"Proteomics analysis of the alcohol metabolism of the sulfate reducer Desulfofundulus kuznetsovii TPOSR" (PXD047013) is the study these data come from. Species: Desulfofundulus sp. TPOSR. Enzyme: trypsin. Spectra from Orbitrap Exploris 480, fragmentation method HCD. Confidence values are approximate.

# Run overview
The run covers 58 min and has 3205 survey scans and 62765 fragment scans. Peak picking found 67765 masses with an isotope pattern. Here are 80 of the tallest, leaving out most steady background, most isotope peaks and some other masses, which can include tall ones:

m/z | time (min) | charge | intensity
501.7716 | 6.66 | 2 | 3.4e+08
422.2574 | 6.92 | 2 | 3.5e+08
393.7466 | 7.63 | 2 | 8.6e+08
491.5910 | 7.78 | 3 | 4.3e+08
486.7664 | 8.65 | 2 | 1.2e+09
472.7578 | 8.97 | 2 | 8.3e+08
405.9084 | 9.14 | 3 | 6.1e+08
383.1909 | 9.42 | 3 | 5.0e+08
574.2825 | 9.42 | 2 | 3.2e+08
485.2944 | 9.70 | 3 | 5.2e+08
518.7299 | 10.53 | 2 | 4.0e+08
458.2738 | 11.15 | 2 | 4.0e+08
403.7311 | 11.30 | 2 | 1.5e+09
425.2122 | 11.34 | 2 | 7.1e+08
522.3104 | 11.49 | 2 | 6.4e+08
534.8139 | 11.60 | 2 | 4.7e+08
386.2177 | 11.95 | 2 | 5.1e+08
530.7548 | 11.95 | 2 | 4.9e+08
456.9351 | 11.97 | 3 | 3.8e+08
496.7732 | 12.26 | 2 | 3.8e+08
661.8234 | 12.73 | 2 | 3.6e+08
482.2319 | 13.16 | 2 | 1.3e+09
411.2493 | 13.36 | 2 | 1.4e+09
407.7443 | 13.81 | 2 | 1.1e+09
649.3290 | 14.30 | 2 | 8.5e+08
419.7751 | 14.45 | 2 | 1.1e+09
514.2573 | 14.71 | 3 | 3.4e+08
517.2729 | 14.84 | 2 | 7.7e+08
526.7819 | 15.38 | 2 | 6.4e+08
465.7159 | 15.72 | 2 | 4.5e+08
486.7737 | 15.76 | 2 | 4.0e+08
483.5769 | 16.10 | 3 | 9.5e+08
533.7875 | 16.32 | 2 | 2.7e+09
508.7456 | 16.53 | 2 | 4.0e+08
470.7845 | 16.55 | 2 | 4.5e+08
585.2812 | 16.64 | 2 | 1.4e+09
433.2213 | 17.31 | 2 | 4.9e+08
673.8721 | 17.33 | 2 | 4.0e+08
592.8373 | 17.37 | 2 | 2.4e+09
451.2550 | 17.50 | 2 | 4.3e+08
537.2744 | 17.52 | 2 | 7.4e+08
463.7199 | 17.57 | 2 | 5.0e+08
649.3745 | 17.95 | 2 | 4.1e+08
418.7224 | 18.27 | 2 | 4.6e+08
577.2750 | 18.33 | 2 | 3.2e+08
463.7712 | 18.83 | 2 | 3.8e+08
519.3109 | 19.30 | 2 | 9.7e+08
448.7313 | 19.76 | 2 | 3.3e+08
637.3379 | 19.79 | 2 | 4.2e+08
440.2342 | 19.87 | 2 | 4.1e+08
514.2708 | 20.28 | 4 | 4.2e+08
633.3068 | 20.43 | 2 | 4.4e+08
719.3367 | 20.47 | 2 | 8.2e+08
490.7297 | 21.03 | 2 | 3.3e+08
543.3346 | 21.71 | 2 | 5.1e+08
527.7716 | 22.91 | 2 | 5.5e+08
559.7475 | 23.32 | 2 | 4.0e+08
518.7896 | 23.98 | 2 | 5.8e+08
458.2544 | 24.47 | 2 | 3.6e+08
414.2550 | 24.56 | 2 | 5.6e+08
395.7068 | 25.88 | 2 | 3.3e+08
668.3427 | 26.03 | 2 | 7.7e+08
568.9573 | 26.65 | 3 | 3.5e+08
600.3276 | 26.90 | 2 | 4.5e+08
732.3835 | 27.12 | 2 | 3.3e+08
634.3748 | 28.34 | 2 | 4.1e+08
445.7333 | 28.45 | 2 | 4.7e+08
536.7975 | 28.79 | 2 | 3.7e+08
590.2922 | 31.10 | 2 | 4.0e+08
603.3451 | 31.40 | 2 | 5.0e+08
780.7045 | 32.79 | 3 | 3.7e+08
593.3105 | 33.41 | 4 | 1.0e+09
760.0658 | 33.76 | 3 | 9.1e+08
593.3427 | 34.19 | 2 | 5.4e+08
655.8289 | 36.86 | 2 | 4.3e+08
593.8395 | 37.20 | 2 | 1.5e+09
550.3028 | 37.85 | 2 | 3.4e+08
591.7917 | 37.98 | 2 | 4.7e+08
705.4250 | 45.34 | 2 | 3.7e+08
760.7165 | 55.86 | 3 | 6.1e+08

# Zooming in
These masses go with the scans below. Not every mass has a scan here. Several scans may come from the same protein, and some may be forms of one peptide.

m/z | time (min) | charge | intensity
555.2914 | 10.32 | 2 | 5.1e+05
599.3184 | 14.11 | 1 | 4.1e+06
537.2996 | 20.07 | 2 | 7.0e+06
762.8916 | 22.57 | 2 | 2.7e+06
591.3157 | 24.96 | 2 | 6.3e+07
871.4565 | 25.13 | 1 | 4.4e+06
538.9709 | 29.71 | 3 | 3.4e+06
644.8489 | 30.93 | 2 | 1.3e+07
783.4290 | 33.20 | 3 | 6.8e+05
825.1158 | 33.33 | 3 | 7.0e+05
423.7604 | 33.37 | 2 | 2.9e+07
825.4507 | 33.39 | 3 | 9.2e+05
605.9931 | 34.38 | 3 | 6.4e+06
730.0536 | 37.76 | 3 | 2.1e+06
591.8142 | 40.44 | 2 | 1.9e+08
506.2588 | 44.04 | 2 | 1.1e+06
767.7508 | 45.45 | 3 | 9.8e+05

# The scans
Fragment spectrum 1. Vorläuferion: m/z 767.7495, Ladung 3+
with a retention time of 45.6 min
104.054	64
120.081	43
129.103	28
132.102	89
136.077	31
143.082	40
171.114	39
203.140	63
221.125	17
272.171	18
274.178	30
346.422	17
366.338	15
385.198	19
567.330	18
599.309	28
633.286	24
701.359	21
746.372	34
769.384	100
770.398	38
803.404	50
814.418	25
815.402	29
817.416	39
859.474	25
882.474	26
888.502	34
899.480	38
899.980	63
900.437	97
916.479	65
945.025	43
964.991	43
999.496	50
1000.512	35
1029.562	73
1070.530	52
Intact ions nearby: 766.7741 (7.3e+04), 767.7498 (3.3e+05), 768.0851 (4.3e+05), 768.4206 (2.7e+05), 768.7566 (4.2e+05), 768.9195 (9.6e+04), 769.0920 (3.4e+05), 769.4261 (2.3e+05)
Best candidate: VAIGEEFGLLPGEKATGQMVAAL
Certainty: 0.99
Close rivals: nothing close
Peaks accounted for:
132.10,y1
1029.56,b10
916.48,b9
104.05,imm(M)
899.98,b18^2 isotope
203.14,y2
803.40,b8
120.08,imm(F)
964.99,b19^2
143.08,internal-AA
171.11,b2
899.48,b18^2
1000.51,y20-H2O^2
746.37,b7
274.18,y3
599.31,b6

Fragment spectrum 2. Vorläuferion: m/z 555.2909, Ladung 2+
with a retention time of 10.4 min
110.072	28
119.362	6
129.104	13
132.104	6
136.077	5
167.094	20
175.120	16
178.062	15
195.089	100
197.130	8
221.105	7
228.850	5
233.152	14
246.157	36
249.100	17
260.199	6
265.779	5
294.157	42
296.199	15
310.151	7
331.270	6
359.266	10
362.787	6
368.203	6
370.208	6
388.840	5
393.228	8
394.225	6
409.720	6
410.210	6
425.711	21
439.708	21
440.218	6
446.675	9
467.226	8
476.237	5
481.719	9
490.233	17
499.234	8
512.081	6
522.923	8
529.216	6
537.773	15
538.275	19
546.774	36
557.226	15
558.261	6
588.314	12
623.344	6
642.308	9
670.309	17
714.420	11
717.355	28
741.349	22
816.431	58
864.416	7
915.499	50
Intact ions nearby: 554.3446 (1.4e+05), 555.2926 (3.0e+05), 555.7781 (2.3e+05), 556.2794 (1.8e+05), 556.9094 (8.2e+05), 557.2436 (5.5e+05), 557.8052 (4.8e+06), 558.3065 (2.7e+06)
Best candidate: GHVVEINDAR
Certainty: 0.99
Close rivals: nothing close
Peaks accounted for:
195.09,b2
816.43,y7
915.50,y8
294.16,b3
246.16,y2
546.77,p-NH3^2
110.07,imm(H)
717.36,y6
167.09,a2
175.12,y1
588.31,y5
393.23,b4
864.42,b8

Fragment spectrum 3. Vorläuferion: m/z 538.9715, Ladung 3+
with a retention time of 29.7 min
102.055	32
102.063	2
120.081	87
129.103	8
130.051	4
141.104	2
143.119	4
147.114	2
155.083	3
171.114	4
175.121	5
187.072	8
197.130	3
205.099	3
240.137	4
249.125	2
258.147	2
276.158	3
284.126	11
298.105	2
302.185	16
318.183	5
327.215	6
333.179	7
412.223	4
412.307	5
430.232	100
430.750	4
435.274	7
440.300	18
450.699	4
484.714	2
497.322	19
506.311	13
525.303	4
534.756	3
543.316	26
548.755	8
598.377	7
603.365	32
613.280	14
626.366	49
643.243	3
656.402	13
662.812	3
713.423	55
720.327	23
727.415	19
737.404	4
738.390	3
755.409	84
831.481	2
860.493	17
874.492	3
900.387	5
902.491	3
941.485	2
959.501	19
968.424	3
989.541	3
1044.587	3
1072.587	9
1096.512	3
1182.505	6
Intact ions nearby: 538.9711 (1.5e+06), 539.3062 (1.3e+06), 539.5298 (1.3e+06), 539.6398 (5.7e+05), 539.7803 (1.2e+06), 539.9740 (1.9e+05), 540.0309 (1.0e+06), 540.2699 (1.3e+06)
Best candidate: RVAIGEEFGLLPGEK
Certainty: 0.99
Close rivals: nothing close
Peaks accounted for:
430.23,y4
120.08,imm(F)
755.41,b7
713.42,y7
626.37,b6
102.06,imm(E)
543.32,y5
727.42,a7
497.32,b5
959.50,b9
440.30,b4
860.49,y8
656.40,y6
284.13,internal-PGE
1072.59,b10
129.10,y1-H2O
187.07,internal-GE
333.18,y3
327.22,b3
412.31,a4
318.18,internal-FGL
412.22,y4-H2O
430.75,y8^2
143.12,internal-VA-CO
525.30,y5-H2O
737.40,b7-H2O
171.11,internal-VA
205.10,internal-FG
155.08,internal-PG
1044.59,a10
276.16,y2
989.54,y9
258.15,y2-H2O
941.49,b9-H2O
147.11,y1

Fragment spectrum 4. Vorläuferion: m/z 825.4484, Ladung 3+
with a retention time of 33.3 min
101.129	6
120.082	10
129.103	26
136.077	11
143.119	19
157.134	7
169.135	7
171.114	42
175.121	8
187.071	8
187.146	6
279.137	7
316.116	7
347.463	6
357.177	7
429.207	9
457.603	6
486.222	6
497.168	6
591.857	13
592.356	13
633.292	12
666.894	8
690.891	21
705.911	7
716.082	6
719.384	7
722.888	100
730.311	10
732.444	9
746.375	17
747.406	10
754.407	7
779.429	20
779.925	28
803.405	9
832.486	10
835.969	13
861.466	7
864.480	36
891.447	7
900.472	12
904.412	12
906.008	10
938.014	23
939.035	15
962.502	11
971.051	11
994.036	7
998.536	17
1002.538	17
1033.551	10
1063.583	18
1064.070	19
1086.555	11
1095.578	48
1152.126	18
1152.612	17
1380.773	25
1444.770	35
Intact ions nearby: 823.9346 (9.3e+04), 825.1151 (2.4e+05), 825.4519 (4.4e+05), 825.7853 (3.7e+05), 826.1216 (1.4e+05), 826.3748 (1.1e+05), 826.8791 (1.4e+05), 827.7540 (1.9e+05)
Best candidate: VAIGEEFGLLPGEKATGQMVSALR via the M+1 peak
Certainty: 0.99
Close rivals: nothing close
Peaks accounted for:
722.89,y14^2
1095.58,y21^2
171.11,b2
864.48,y17^2
1444.77,y14
779.93,y15^2 isotope
938.01,y18^2
779.43,y15^2
143.12,a2
1152.13,y22^2
746.38,b7
1002.54,y19^2
835.97,y16^2
1086.56,y21-H2O^2
962.50,y9
120.08,imm(F)
747.41,b15-H2O^2
1033.55,y10
803.41,b8
187.07,internal-GE
175.12,y1
994.04,y19-NH3^2
316.12,internal-GEE
861.47,y8

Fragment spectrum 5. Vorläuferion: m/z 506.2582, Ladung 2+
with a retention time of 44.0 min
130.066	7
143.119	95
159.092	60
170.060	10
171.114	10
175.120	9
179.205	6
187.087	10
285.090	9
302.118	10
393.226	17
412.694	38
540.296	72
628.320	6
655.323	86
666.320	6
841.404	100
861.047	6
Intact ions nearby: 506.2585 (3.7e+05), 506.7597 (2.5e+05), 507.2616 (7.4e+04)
Best candidate: GIWDFAFR
Certainty: 0.99
Close rivals: nothing close
Peaks accounted for:
841.40,y6
143.12,a2
655.32,y5
540.30,y4
159.09,imm(W)
412.69,y6-NH3^2
393.23,y3
302.12,internal-WD
171.11,b2
175.12,y1

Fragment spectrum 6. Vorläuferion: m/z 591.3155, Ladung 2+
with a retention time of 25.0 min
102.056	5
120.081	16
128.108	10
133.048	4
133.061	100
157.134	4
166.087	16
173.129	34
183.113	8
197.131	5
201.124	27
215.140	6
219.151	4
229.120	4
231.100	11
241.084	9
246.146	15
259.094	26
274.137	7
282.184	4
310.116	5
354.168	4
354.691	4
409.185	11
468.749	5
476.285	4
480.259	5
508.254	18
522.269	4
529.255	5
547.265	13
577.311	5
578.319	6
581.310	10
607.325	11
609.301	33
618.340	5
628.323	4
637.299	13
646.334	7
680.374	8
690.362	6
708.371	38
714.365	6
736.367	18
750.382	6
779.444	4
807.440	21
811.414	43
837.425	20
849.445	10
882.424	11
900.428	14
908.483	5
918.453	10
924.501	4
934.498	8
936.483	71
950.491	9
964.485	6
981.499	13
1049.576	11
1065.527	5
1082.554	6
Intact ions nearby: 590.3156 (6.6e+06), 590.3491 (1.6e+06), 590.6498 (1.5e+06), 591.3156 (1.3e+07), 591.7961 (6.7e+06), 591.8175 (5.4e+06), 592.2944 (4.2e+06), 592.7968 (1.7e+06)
Best candidate: VTVDGHVVEIN
Certainty: 0.99
Close rivals: nothing close
Peaks accounted for:
133.06,y1
936.48,b9
708.37,b7
173.13,a2
609.30,b6
201.12,b2
807.44,b8
246.15,y2
981.50,y9
1049.58,b10
409.19,internal-VDGH
581.31,a6
183.11,b2-H2O
680.37,a7
690.36,b7-H2O
964.49,y9-NH3
1082.55,y10
750.38,y7-NH3
310.12,internal-DGH
908.48,a9
1065.53,y10-NH3
102.06,imm(E)
468.75,b9^2
229.12,y2-NH3
779.44,a8
282.18,b3-H2O
354.69,b7^2

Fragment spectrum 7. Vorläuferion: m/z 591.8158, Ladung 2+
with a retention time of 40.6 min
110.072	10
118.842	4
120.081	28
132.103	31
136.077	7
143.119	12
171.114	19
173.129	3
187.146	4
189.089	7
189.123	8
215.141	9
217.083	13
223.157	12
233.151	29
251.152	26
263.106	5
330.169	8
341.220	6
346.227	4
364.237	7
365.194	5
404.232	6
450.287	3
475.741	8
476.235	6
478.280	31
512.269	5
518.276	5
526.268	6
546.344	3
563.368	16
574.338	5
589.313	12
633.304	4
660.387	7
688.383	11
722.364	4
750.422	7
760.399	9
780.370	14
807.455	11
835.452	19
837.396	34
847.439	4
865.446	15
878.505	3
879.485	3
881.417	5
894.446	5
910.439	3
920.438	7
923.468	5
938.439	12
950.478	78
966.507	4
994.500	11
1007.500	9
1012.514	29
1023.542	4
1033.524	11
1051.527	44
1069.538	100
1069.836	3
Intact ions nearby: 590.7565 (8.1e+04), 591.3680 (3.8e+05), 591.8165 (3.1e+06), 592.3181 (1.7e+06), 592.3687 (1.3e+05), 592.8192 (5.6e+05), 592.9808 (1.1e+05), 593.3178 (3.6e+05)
Best candidate: LGFDRVFDTL
Certainty: 0.50
Close rivals: IGFDRVFDTL (confidence 0.50)
Peaks accounted for under the best match:
1069.54,y9
950.48,b8
1051.53,b9
132.10,y1
233.15,y2
1012.51,y8
120.08,imm(F)
171.11,b2
835.45,b7
865.45,y7
217.08,internal-DT
143.12,a2
589.31,b5
1033.52,b9-H2O
688.38,b6
994.50,y8-H2O
807.46,a7
215.14,y2-H2O
475.74,b8^2
330.17,y3-H2O
750.42,y6
660.39,a6
189.09,internal-DT-CO
526.27,b9^2
263.11,internal-FD
518.28,internal-FDRV
847.44,y7-H2O

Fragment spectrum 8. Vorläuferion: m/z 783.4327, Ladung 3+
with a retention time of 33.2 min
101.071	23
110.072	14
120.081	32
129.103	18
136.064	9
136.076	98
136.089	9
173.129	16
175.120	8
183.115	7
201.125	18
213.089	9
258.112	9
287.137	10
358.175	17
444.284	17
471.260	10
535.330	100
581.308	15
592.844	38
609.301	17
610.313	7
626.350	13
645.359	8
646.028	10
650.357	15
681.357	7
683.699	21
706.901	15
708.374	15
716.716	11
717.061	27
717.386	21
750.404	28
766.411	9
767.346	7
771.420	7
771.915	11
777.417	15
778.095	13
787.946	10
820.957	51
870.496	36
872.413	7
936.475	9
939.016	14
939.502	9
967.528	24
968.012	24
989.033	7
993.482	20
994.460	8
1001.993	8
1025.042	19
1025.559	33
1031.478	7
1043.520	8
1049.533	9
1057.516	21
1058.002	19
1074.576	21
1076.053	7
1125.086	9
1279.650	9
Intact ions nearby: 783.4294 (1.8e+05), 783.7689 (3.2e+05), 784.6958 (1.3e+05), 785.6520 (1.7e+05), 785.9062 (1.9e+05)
Compared with scan 6, this peptide measures about 1166.66 Da heavier. Shared peaks include that scan's b2, b6, b7 and b9.
Best candidate: VTVDGHVVEIN(deam)DARNILEVVR
Certainty: 0.90
Close rivals: nothing close
Peaks accounted for:
535.33,y9^2
820.96,y14^2
592.84,y10^2
870.50,y15^2
750.40,y20^3
967.53,y17^2
1074.58,y19^2
683.70,y18^3
1025.04,y18^2
201.13,b2
609.30,b6
173.13,a2
777.42,p-H2O^3
708.37,b7
706.90,y12^2
650.36,y11^2
581.31,a6
939.02,y16^2
110.07,imm(H)
716.72,y19^3
936.48,b9
175.12,y1
183.12,b2-H2O
771.42,y13^2

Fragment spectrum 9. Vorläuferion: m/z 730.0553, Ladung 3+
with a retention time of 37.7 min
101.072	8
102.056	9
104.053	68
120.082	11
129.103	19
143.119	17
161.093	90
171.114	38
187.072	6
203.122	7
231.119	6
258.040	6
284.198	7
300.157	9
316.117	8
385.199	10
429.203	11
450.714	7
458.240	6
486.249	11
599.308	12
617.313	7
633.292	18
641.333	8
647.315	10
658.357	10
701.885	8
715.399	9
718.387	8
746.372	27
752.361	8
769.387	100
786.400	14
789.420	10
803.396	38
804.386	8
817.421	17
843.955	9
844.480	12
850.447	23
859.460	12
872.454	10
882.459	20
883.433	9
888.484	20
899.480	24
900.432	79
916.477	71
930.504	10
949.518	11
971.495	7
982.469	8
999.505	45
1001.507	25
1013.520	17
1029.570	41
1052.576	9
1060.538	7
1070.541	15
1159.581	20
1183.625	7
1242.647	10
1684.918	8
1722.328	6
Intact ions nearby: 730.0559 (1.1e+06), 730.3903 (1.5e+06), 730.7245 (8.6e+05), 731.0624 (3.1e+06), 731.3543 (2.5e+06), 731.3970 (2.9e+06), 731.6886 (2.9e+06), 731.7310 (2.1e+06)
Against scan 1, the neutral mass is about 113.08 Da lighter. Recurring here: that scan's b2, b6, b7, b8, b9, b10 and b18^2. Shifted by that mass: that scan's y3 to 161.09 (y2 here).
Best candidate: VAIGEEFGLLPGEKATGQMVAA
Certainty: 0.90
Close rivals: nothing close
Peaks accounted for:
161.09,y2
916.48,b9
104.05,imm(M)
1029.57,b10
171.11,b2
803.40,b8
746.37,b7
899.48,b18^2
1159.58,y12
888.48,a9
143.12,a2
599.31,b6
120.08,imm(F)
102.06,imm(E)
300.16,internal-IGE
316.12,internal-GEE
101.07,imm(Q)
1183.63,b12
284.20,b3

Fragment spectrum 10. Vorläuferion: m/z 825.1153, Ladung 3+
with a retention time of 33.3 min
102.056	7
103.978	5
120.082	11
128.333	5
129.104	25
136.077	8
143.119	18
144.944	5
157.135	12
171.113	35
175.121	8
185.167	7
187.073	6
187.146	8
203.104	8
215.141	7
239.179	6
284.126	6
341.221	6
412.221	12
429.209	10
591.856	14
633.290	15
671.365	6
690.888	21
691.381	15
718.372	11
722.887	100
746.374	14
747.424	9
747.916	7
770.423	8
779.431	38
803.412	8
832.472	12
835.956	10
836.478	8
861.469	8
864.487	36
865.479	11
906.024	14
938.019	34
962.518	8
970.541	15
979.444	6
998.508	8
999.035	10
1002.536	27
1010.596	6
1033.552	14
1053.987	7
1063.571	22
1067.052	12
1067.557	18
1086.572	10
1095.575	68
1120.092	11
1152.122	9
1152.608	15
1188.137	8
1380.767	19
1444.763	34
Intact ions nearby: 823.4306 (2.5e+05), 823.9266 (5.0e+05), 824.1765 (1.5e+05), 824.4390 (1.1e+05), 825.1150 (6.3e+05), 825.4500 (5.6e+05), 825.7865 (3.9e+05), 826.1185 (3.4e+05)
Best candidate: VAIGEEFGLLPGEKATGQMVSALR
Certainty: 0.99
Close rivals: nothing close
Peaks accounted for:
722.89,y14^2
1095.58,y21^2
779.43,y15^2
864.49,y17^2
171.11,b2
938.02,y18^2
1444.76,y14
1002.54,y19^2
1067.56,y20^2 isotope
143.12,a2
746.37,b7
1033.55,y10
412.22,internal-PGEK
1067.05,y20^2
120.08,imm(F)
1086.57,y21-H2O^2
835.96,y16^2
1152.12,y22^2
962.52,y9
175.12,y1
861.47,y8
770.42,y15-H2O^2
803.41,b8
102.06,imm(E)
341.22,b4
187.07,internal-GE
284.13,internal-PGE

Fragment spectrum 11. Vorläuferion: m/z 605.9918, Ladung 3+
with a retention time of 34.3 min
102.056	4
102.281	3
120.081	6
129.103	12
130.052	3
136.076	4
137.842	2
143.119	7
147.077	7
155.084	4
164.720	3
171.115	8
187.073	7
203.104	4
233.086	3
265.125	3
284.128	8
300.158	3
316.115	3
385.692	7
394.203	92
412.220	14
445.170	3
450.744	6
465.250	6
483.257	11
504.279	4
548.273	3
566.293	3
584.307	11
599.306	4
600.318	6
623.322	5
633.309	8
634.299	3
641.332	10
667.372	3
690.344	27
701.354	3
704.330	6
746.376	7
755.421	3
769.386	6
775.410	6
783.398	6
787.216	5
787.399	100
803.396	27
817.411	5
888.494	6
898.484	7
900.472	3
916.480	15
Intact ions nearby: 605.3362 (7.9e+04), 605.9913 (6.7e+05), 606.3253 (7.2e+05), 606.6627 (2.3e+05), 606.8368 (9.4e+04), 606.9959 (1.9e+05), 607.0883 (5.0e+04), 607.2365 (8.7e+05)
Compared with scan 9, this peptide measures about 372.19 Da lighter. The peaks in common include scan 9's b2, b6, b7, b8 and b9. Shifted by that mass: scan 9's y12 to 787.40 (y8 here).
Best candidate: VAIGEEFGLLPGEKATGQ
Certainty: 0.99
Close rivals: nothing close
Peaks accounted for:
787.40,y8
394.20,y8^2
803.40,b8
690.34,y7
916.48,b9
412.22,internal-PGEK
584.31,internal-PGEKAT
483.26,internal-PGEKA
171.12,b2
284.13,internal-PGE
143.12,a2
187.07,y2-NH3
746.38,b7
147.08,y1
385.69,y8-NH3^2
769.39,y8-H2O
600.32,p-NH3^3
120.08,imm(F)
450.74,y9^2
504.28,y5
155.08,internal-PG
599.31,b6
102.06,imm(E)
130.05,y1-NH3
316.12,internal-GEE
300.16,internal-IGE

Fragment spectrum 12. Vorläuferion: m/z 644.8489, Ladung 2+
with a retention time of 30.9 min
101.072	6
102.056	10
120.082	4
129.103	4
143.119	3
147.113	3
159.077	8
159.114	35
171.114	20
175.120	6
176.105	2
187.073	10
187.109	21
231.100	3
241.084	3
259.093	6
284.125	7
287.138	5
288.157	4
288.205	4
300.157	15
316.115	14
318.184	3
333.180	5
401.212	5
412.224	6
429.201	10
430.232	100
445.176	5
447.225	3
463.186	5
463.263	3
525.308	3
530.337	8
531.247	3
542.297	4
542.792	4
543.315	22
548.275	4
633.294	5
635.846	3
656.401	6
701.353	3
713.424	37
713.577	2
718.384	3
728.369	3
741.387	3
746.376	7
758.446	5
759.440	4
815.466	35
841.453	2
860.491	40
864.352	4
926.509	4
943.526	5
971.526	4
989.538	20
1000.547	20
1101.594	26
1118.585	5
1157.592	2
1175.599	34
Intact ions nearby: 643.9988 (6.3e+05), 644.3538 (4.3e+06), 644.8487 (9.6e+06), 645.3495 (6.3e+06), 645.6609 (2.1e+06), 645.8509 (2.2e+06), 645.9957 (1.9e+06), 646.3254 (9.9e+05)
Relative to scan 3, the neutral mass is about 326.21 Da lighter. The peaks in common include that scan's y1, y3, y4, y5, y6, y7, y8 and y9. Shifted by that mass: scan 3's b5 to 171.11 (b2 here), b6 to 300.16 (b3 here), b7 to 429.20 (b4 here), b9 to 633.29 (b6 here), b10 to 746.38 (b7 here).
Best candidate: IGEEFGLLPGEK
Certainty: 0.99
Close rivals: nothing close
Peaks accounted for:
430.23,y4
860.49,y8
713.42,y7
1175.60,y11
543.32,y5
171.11,b2
989.54,y9
300.16,b3
316.12,internal-GEE
102.06,imm(E)
187.07,internal-GE
429.20,b4
159.08,internal-GE-CO
746.38,b7
284.13,internal-PGE
412.22,y4-H2O
259.09,internal-EE
656.40,y6
1118.59,y10
633.29,b6
463.19,internal-GEEF
333.18,y3
120.08,imm(F)
971.53,y9-H2O
129.10,y1-H2O
143.12,a2
525.31,y5-H2O
231.10,internal-EE-CO
318.18,internal-FGL
447.23,internal-EFGL
241.08,internal-EE-H2O
635.85,p-H2O^2
718.38,a7
728.37,b7-H2O
147.11,y1
841.45,b8-H2O
1157.59,y11-H2O

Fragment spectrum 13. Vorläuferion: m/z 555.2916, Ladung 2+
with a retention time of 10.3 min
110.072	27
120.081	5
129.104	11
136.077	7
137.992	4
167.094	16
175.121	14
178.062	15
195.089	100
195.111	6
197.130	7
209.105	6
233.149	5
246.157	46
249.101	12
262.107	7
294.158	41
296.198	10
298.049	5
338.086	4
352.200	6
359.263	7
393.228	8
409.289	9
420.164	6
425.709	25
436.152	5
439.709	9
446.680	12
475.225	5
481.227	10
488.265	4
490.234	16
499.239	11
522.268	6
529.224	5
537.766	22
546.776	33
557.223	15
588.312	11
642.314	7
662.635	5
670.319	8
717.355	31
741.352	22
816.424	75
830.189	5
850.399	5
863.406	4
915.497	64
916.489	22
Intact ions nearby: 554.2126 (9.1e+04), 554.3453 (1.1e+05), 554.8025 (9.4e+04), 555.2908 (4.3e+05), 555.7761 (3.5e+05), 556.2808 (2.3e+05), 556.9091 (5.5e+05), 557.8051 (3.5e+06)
Same precursor as scan 2 and at about the same time. Recurring here: scan 2's b3, b4, y1, y2, y5, y6, y7 and y8.
Best candidate: GHVVEINDAR
Certainty: 0.99
Close rivals: nothing close
Peaks accounted for:
195.09,b2
816.42,y7
915.50,y8
246.16,y2
294.16,b3
546.78,p-NH3^2
717.36,y6
110.07,imm(H)
167.09,a2
175.12,y1
588.31,y5
393.23,b4
522.27,b5
475.23,y4

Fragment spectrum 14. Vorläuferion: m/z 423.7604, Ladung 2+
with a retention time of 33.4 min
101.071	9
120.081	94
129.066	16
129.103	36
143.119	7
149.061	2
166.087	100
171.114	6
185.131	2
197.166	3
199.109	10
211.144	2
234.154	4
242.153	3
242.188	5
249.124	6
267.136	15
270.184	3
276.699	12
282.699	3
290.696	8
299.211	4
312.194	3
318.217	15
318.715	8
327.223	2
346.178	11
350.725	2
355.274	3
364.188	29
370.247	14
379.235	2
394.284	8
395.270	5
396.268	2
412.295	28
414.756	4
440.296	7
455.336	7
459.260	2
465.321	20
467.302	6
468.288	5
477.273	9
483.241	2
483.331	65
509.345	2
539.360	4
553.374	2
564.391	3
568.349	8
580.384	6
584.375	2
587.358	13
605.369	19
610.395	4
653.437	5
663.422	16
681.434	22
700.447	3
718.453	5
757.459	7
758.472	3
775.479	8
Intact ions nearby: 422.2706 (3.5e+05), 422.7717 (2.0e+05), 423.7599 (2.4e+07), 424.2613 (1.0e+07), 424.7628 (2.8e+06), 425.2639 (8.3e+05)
Best candidate: AGIKLPTF
Certainty: 0.99
Close rivals: nothing close
Peaks accounted for:
166.09,y1
120.08,imm(F)
483.33,b5
364.19,y3
412.30,internal-GIKL
681.43,b7
465.32,b5-H2O
605.37,y5
663.42,b7-H2O
129.07,b2
267.14,y2
370.25,b4
587.36,y5-H2O
346.18,y3-H2O
199.11,internal-PT
477.27,y4
101.07,a2
775.48,y7
290.70,b6^2
455.34,a5
757.46,y7-H2O
143.12,internal-GI-CO
171.11,internal-GI
580.38,b6
249.12,y2-H2O
653.44,a7
718.45,y6
242.19,internal-IK
299.21,internal-GIK
414.76,p-H2O^2
242.15,b3
312.19,internal-LPT
700.45,y6-H2O
355.27,internal-IKL
459.26,y4-H2O
350.73,y6-H2O^2
379.24,y7-H2O^2
211.14,internal-LP

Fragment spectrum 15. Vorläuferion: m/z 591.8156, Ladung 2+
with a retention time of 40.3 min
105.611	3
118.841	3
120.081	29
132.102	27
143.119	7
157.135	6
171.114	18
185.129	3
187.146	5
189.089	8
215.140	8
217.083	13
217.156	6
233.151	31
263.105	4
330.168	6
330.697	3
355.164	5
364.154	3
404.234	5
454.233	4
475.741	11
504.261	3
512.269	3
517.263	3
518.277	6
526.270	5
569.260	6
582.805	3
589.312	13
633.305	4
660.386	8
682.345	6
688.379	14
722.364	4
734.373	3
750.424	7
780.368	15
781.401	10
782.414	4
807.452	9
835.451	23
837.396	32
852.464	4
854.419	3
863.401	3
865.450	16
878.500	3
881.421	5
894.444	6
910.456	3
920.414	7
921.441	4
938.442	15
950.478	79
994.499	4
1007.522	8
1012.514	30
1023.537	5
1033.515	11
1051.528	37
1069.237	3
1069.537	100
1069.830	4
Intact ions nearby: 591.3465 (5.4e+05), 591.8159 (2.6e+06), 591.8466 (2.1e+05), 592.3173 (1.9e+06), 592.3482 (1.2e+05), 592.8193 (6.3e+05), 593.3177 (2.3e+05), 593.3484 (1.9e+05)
Best candidate: LGFDRVFDTL
Certainty: 0.50
Close rivals: IGFDRVFDTL (confidence 0.50)
Peaks accounted for under the best match:
1069.54,y9
950.48,b8
1051.53,b9
233.15,y2
1012.51,y8
120.08,imm(F)
132.10,y1
835.45,b7
171.11,b2
865.45,y7
688.38,b6
589.31,b5
217.08,internal-DT
1033.52,b9-H2O
475.74,b8^2
807.45,a7
215.14,y2-H2O
189.09,internal-DT-CO
660.39,a6
143.12,a2
750.42,y6
330.17,y3-H2O
518.28,internal-FDRV
526.27,b9^2
1023.54,a9
263.11,internal-FD
994.50,y8-H2O
364.15,internal-FDT
582.81,p-H2O^2
517.26,b9-H2O^2

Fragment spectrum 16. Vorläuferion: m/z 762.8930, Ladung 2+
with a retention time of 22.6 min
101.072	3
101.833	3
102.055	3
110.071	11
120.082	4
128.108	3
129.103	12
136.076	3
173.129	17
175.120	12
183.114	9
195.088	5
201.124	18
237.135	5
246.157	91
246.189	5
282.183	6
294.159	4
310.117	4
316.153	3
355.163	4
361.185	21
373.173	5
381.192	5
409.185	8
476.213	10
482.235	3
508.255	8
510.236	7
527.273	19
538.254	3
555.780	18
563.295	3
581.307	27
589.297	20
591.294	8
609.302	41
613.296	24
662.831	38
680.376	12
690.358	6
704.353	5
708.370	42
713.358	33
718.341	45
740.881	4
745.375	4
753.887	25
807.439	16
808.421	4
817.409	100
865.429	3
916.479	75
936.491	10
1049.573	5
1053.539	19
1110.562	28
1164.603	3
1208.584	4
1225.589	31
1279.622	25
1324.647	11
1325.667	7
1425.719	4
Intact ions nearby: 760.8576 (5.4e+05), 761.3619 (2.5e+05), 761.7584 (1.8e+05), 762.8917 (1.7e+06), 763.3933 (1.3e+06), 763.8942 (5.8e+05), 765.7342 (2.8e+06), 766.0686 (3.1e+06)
Against scan 8, this peptide measures about 823.50 Da lighter. Shared peaks include that scan's b2, b6, b7, b9 and y1. Moved by the same mass, divided by the ion's charge: that scan's y16^2 to 527.27 (y9^2 here), y17^2 to 555.78 (y10^2 here), y18^2 to 613.30 (y11^2 here), y19^2 to 662.83 (y12^2 here).
Best candidate: VTVDGHVVEIN(deam)DAR
Certainty: 0.99
Close rivals: nothing close
Peaks accounted for:
817.41,y7
246.16,y2
916.48,y8
718.34,y6
708.37,b7
609.30,b6
662.83,y12^2
713.36,y13^2
1225.59,y11
1110.56,y10
581.31,a6
753.89,p-H2O^2
1279.62,b12
613.30,y11^2
361.19,y3
589.30,y5
527.27,y9^2
1053.54,y9
555.78,y10^2
201.12,b2
173.13,a2
807.44,b8
680.38,a7
175.12,y1
110.07,imm(H)
1324.65,y12
936.49,b9
476.21,y4
183.11,b2-H2O
591.29,b6-H2O
409.19,internal-VDGH
282.18,b3-H2O
690.36,b7-H2O
1049.57,b10
237.14,internal-HV
704.35,y13-H2O^2
195.09,internal-GH
373.17,internal-TVDG
310.12,internal-DGH
294.16,internal-GHV
1425.72,y13
1164.60,b11
102.06,imm(E)
316.15,internal-TVD

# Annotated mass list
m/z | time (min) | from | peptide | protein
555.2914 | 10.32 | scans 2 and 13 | GHVVEINDAR | NAD(P)-dependent iron-only hydrogenase catalytic subunit (A0A1M6KRP4)
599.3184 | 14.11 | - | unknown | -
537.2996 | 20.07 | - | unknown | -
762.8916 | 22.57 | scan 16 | VTVDGHVVEIN(deam)DAR | NAD(P)-dependent iron-only hydrogenase catalytic subunit (A0A1M6KRP4)
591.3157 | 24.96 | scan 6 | VTVDGHVVEIN | NAD(P)-dependent iron-only hydrogenase catalytic subunit (A0A1M6KRP4)
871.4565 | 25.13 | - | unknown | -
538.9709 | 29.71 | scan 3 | RVAIGEEFGLLPGEK | NAD(P)-dependent iron-only hydrogenase catalytic subunit (A0A1M6KRP4)
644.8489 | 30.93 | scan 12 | IGEEFGLLPGEK | NAD(P)-dependent iron-only hydrogenase catalytic subunit (A0A1M6KRP4)
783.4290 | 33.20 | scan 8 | VTVDGHVVEIN(deam)DARNILEVVR | NAD(P)-dependent iron-only hydrogenase catalytic subunit (A0A1M6KRP4)
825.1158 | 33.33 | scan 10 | VAIGEEFGLLPGEKATGQMVSALR | NAD(P)-dependent iron-only hydrogenase catalytic subunit (A0A1M6KRP4)
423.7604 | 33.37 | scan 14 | AGIKLPTF | NAD(P)-dependent iron-only hydrogenase catalytic subunit (A0A1M6KRP4)
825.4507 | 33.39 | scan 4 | VAIGEEFGLLPGEKATGQMVSALR via the M+1 peak | NAD(P)-dependent iron-only hydrogenase catalytic subunit (A0A1M6KRP4)
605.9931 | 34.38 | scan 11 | VAIGEEFGLLPGEKATGQ | NAD(P)-dependent iron-only hydrogenase catalytic subunit (A0A1M6KRP4)
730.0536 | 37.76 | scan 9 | VAIGEEFGLLPGEKATGQMVAA | a variant or close relative of NAD(P)-dependent iron-only hydrogenase catalytic subunit (A0A1M6KRP4)
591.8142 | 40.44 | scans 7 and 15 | LGFDRVFDTL (I or L uncertain) | NAD(P)-dependent iron-only hydrogenase catalytic subunit (A0A1M6KRP4)
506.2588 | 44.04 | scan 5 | GIWDFAFR | NAD(P)-dependent iron-only hydrogenase catalytic subunit (A0A1M6KRP4)
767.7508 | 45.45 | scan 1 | VAIGEEFGLLPGEKATGQMVAAL | a variant or close relative of NAD(P)-dependent iron-only hydrogenase catalytic subunit (A0A1M6KRP4)

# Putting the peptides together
- Scans 1, 2, 3, 4, 5, 6, 7, 8, 9, 10, 11, 12, 13, 14, 15 and 16: 13 peptides of NAD(P)-dependent iron-only hydrogenase catalytic subunit (SAMN02745219_02958, A0A1M6KRP4, Desulfofundulus thermosubterraneus) or of its close relatives.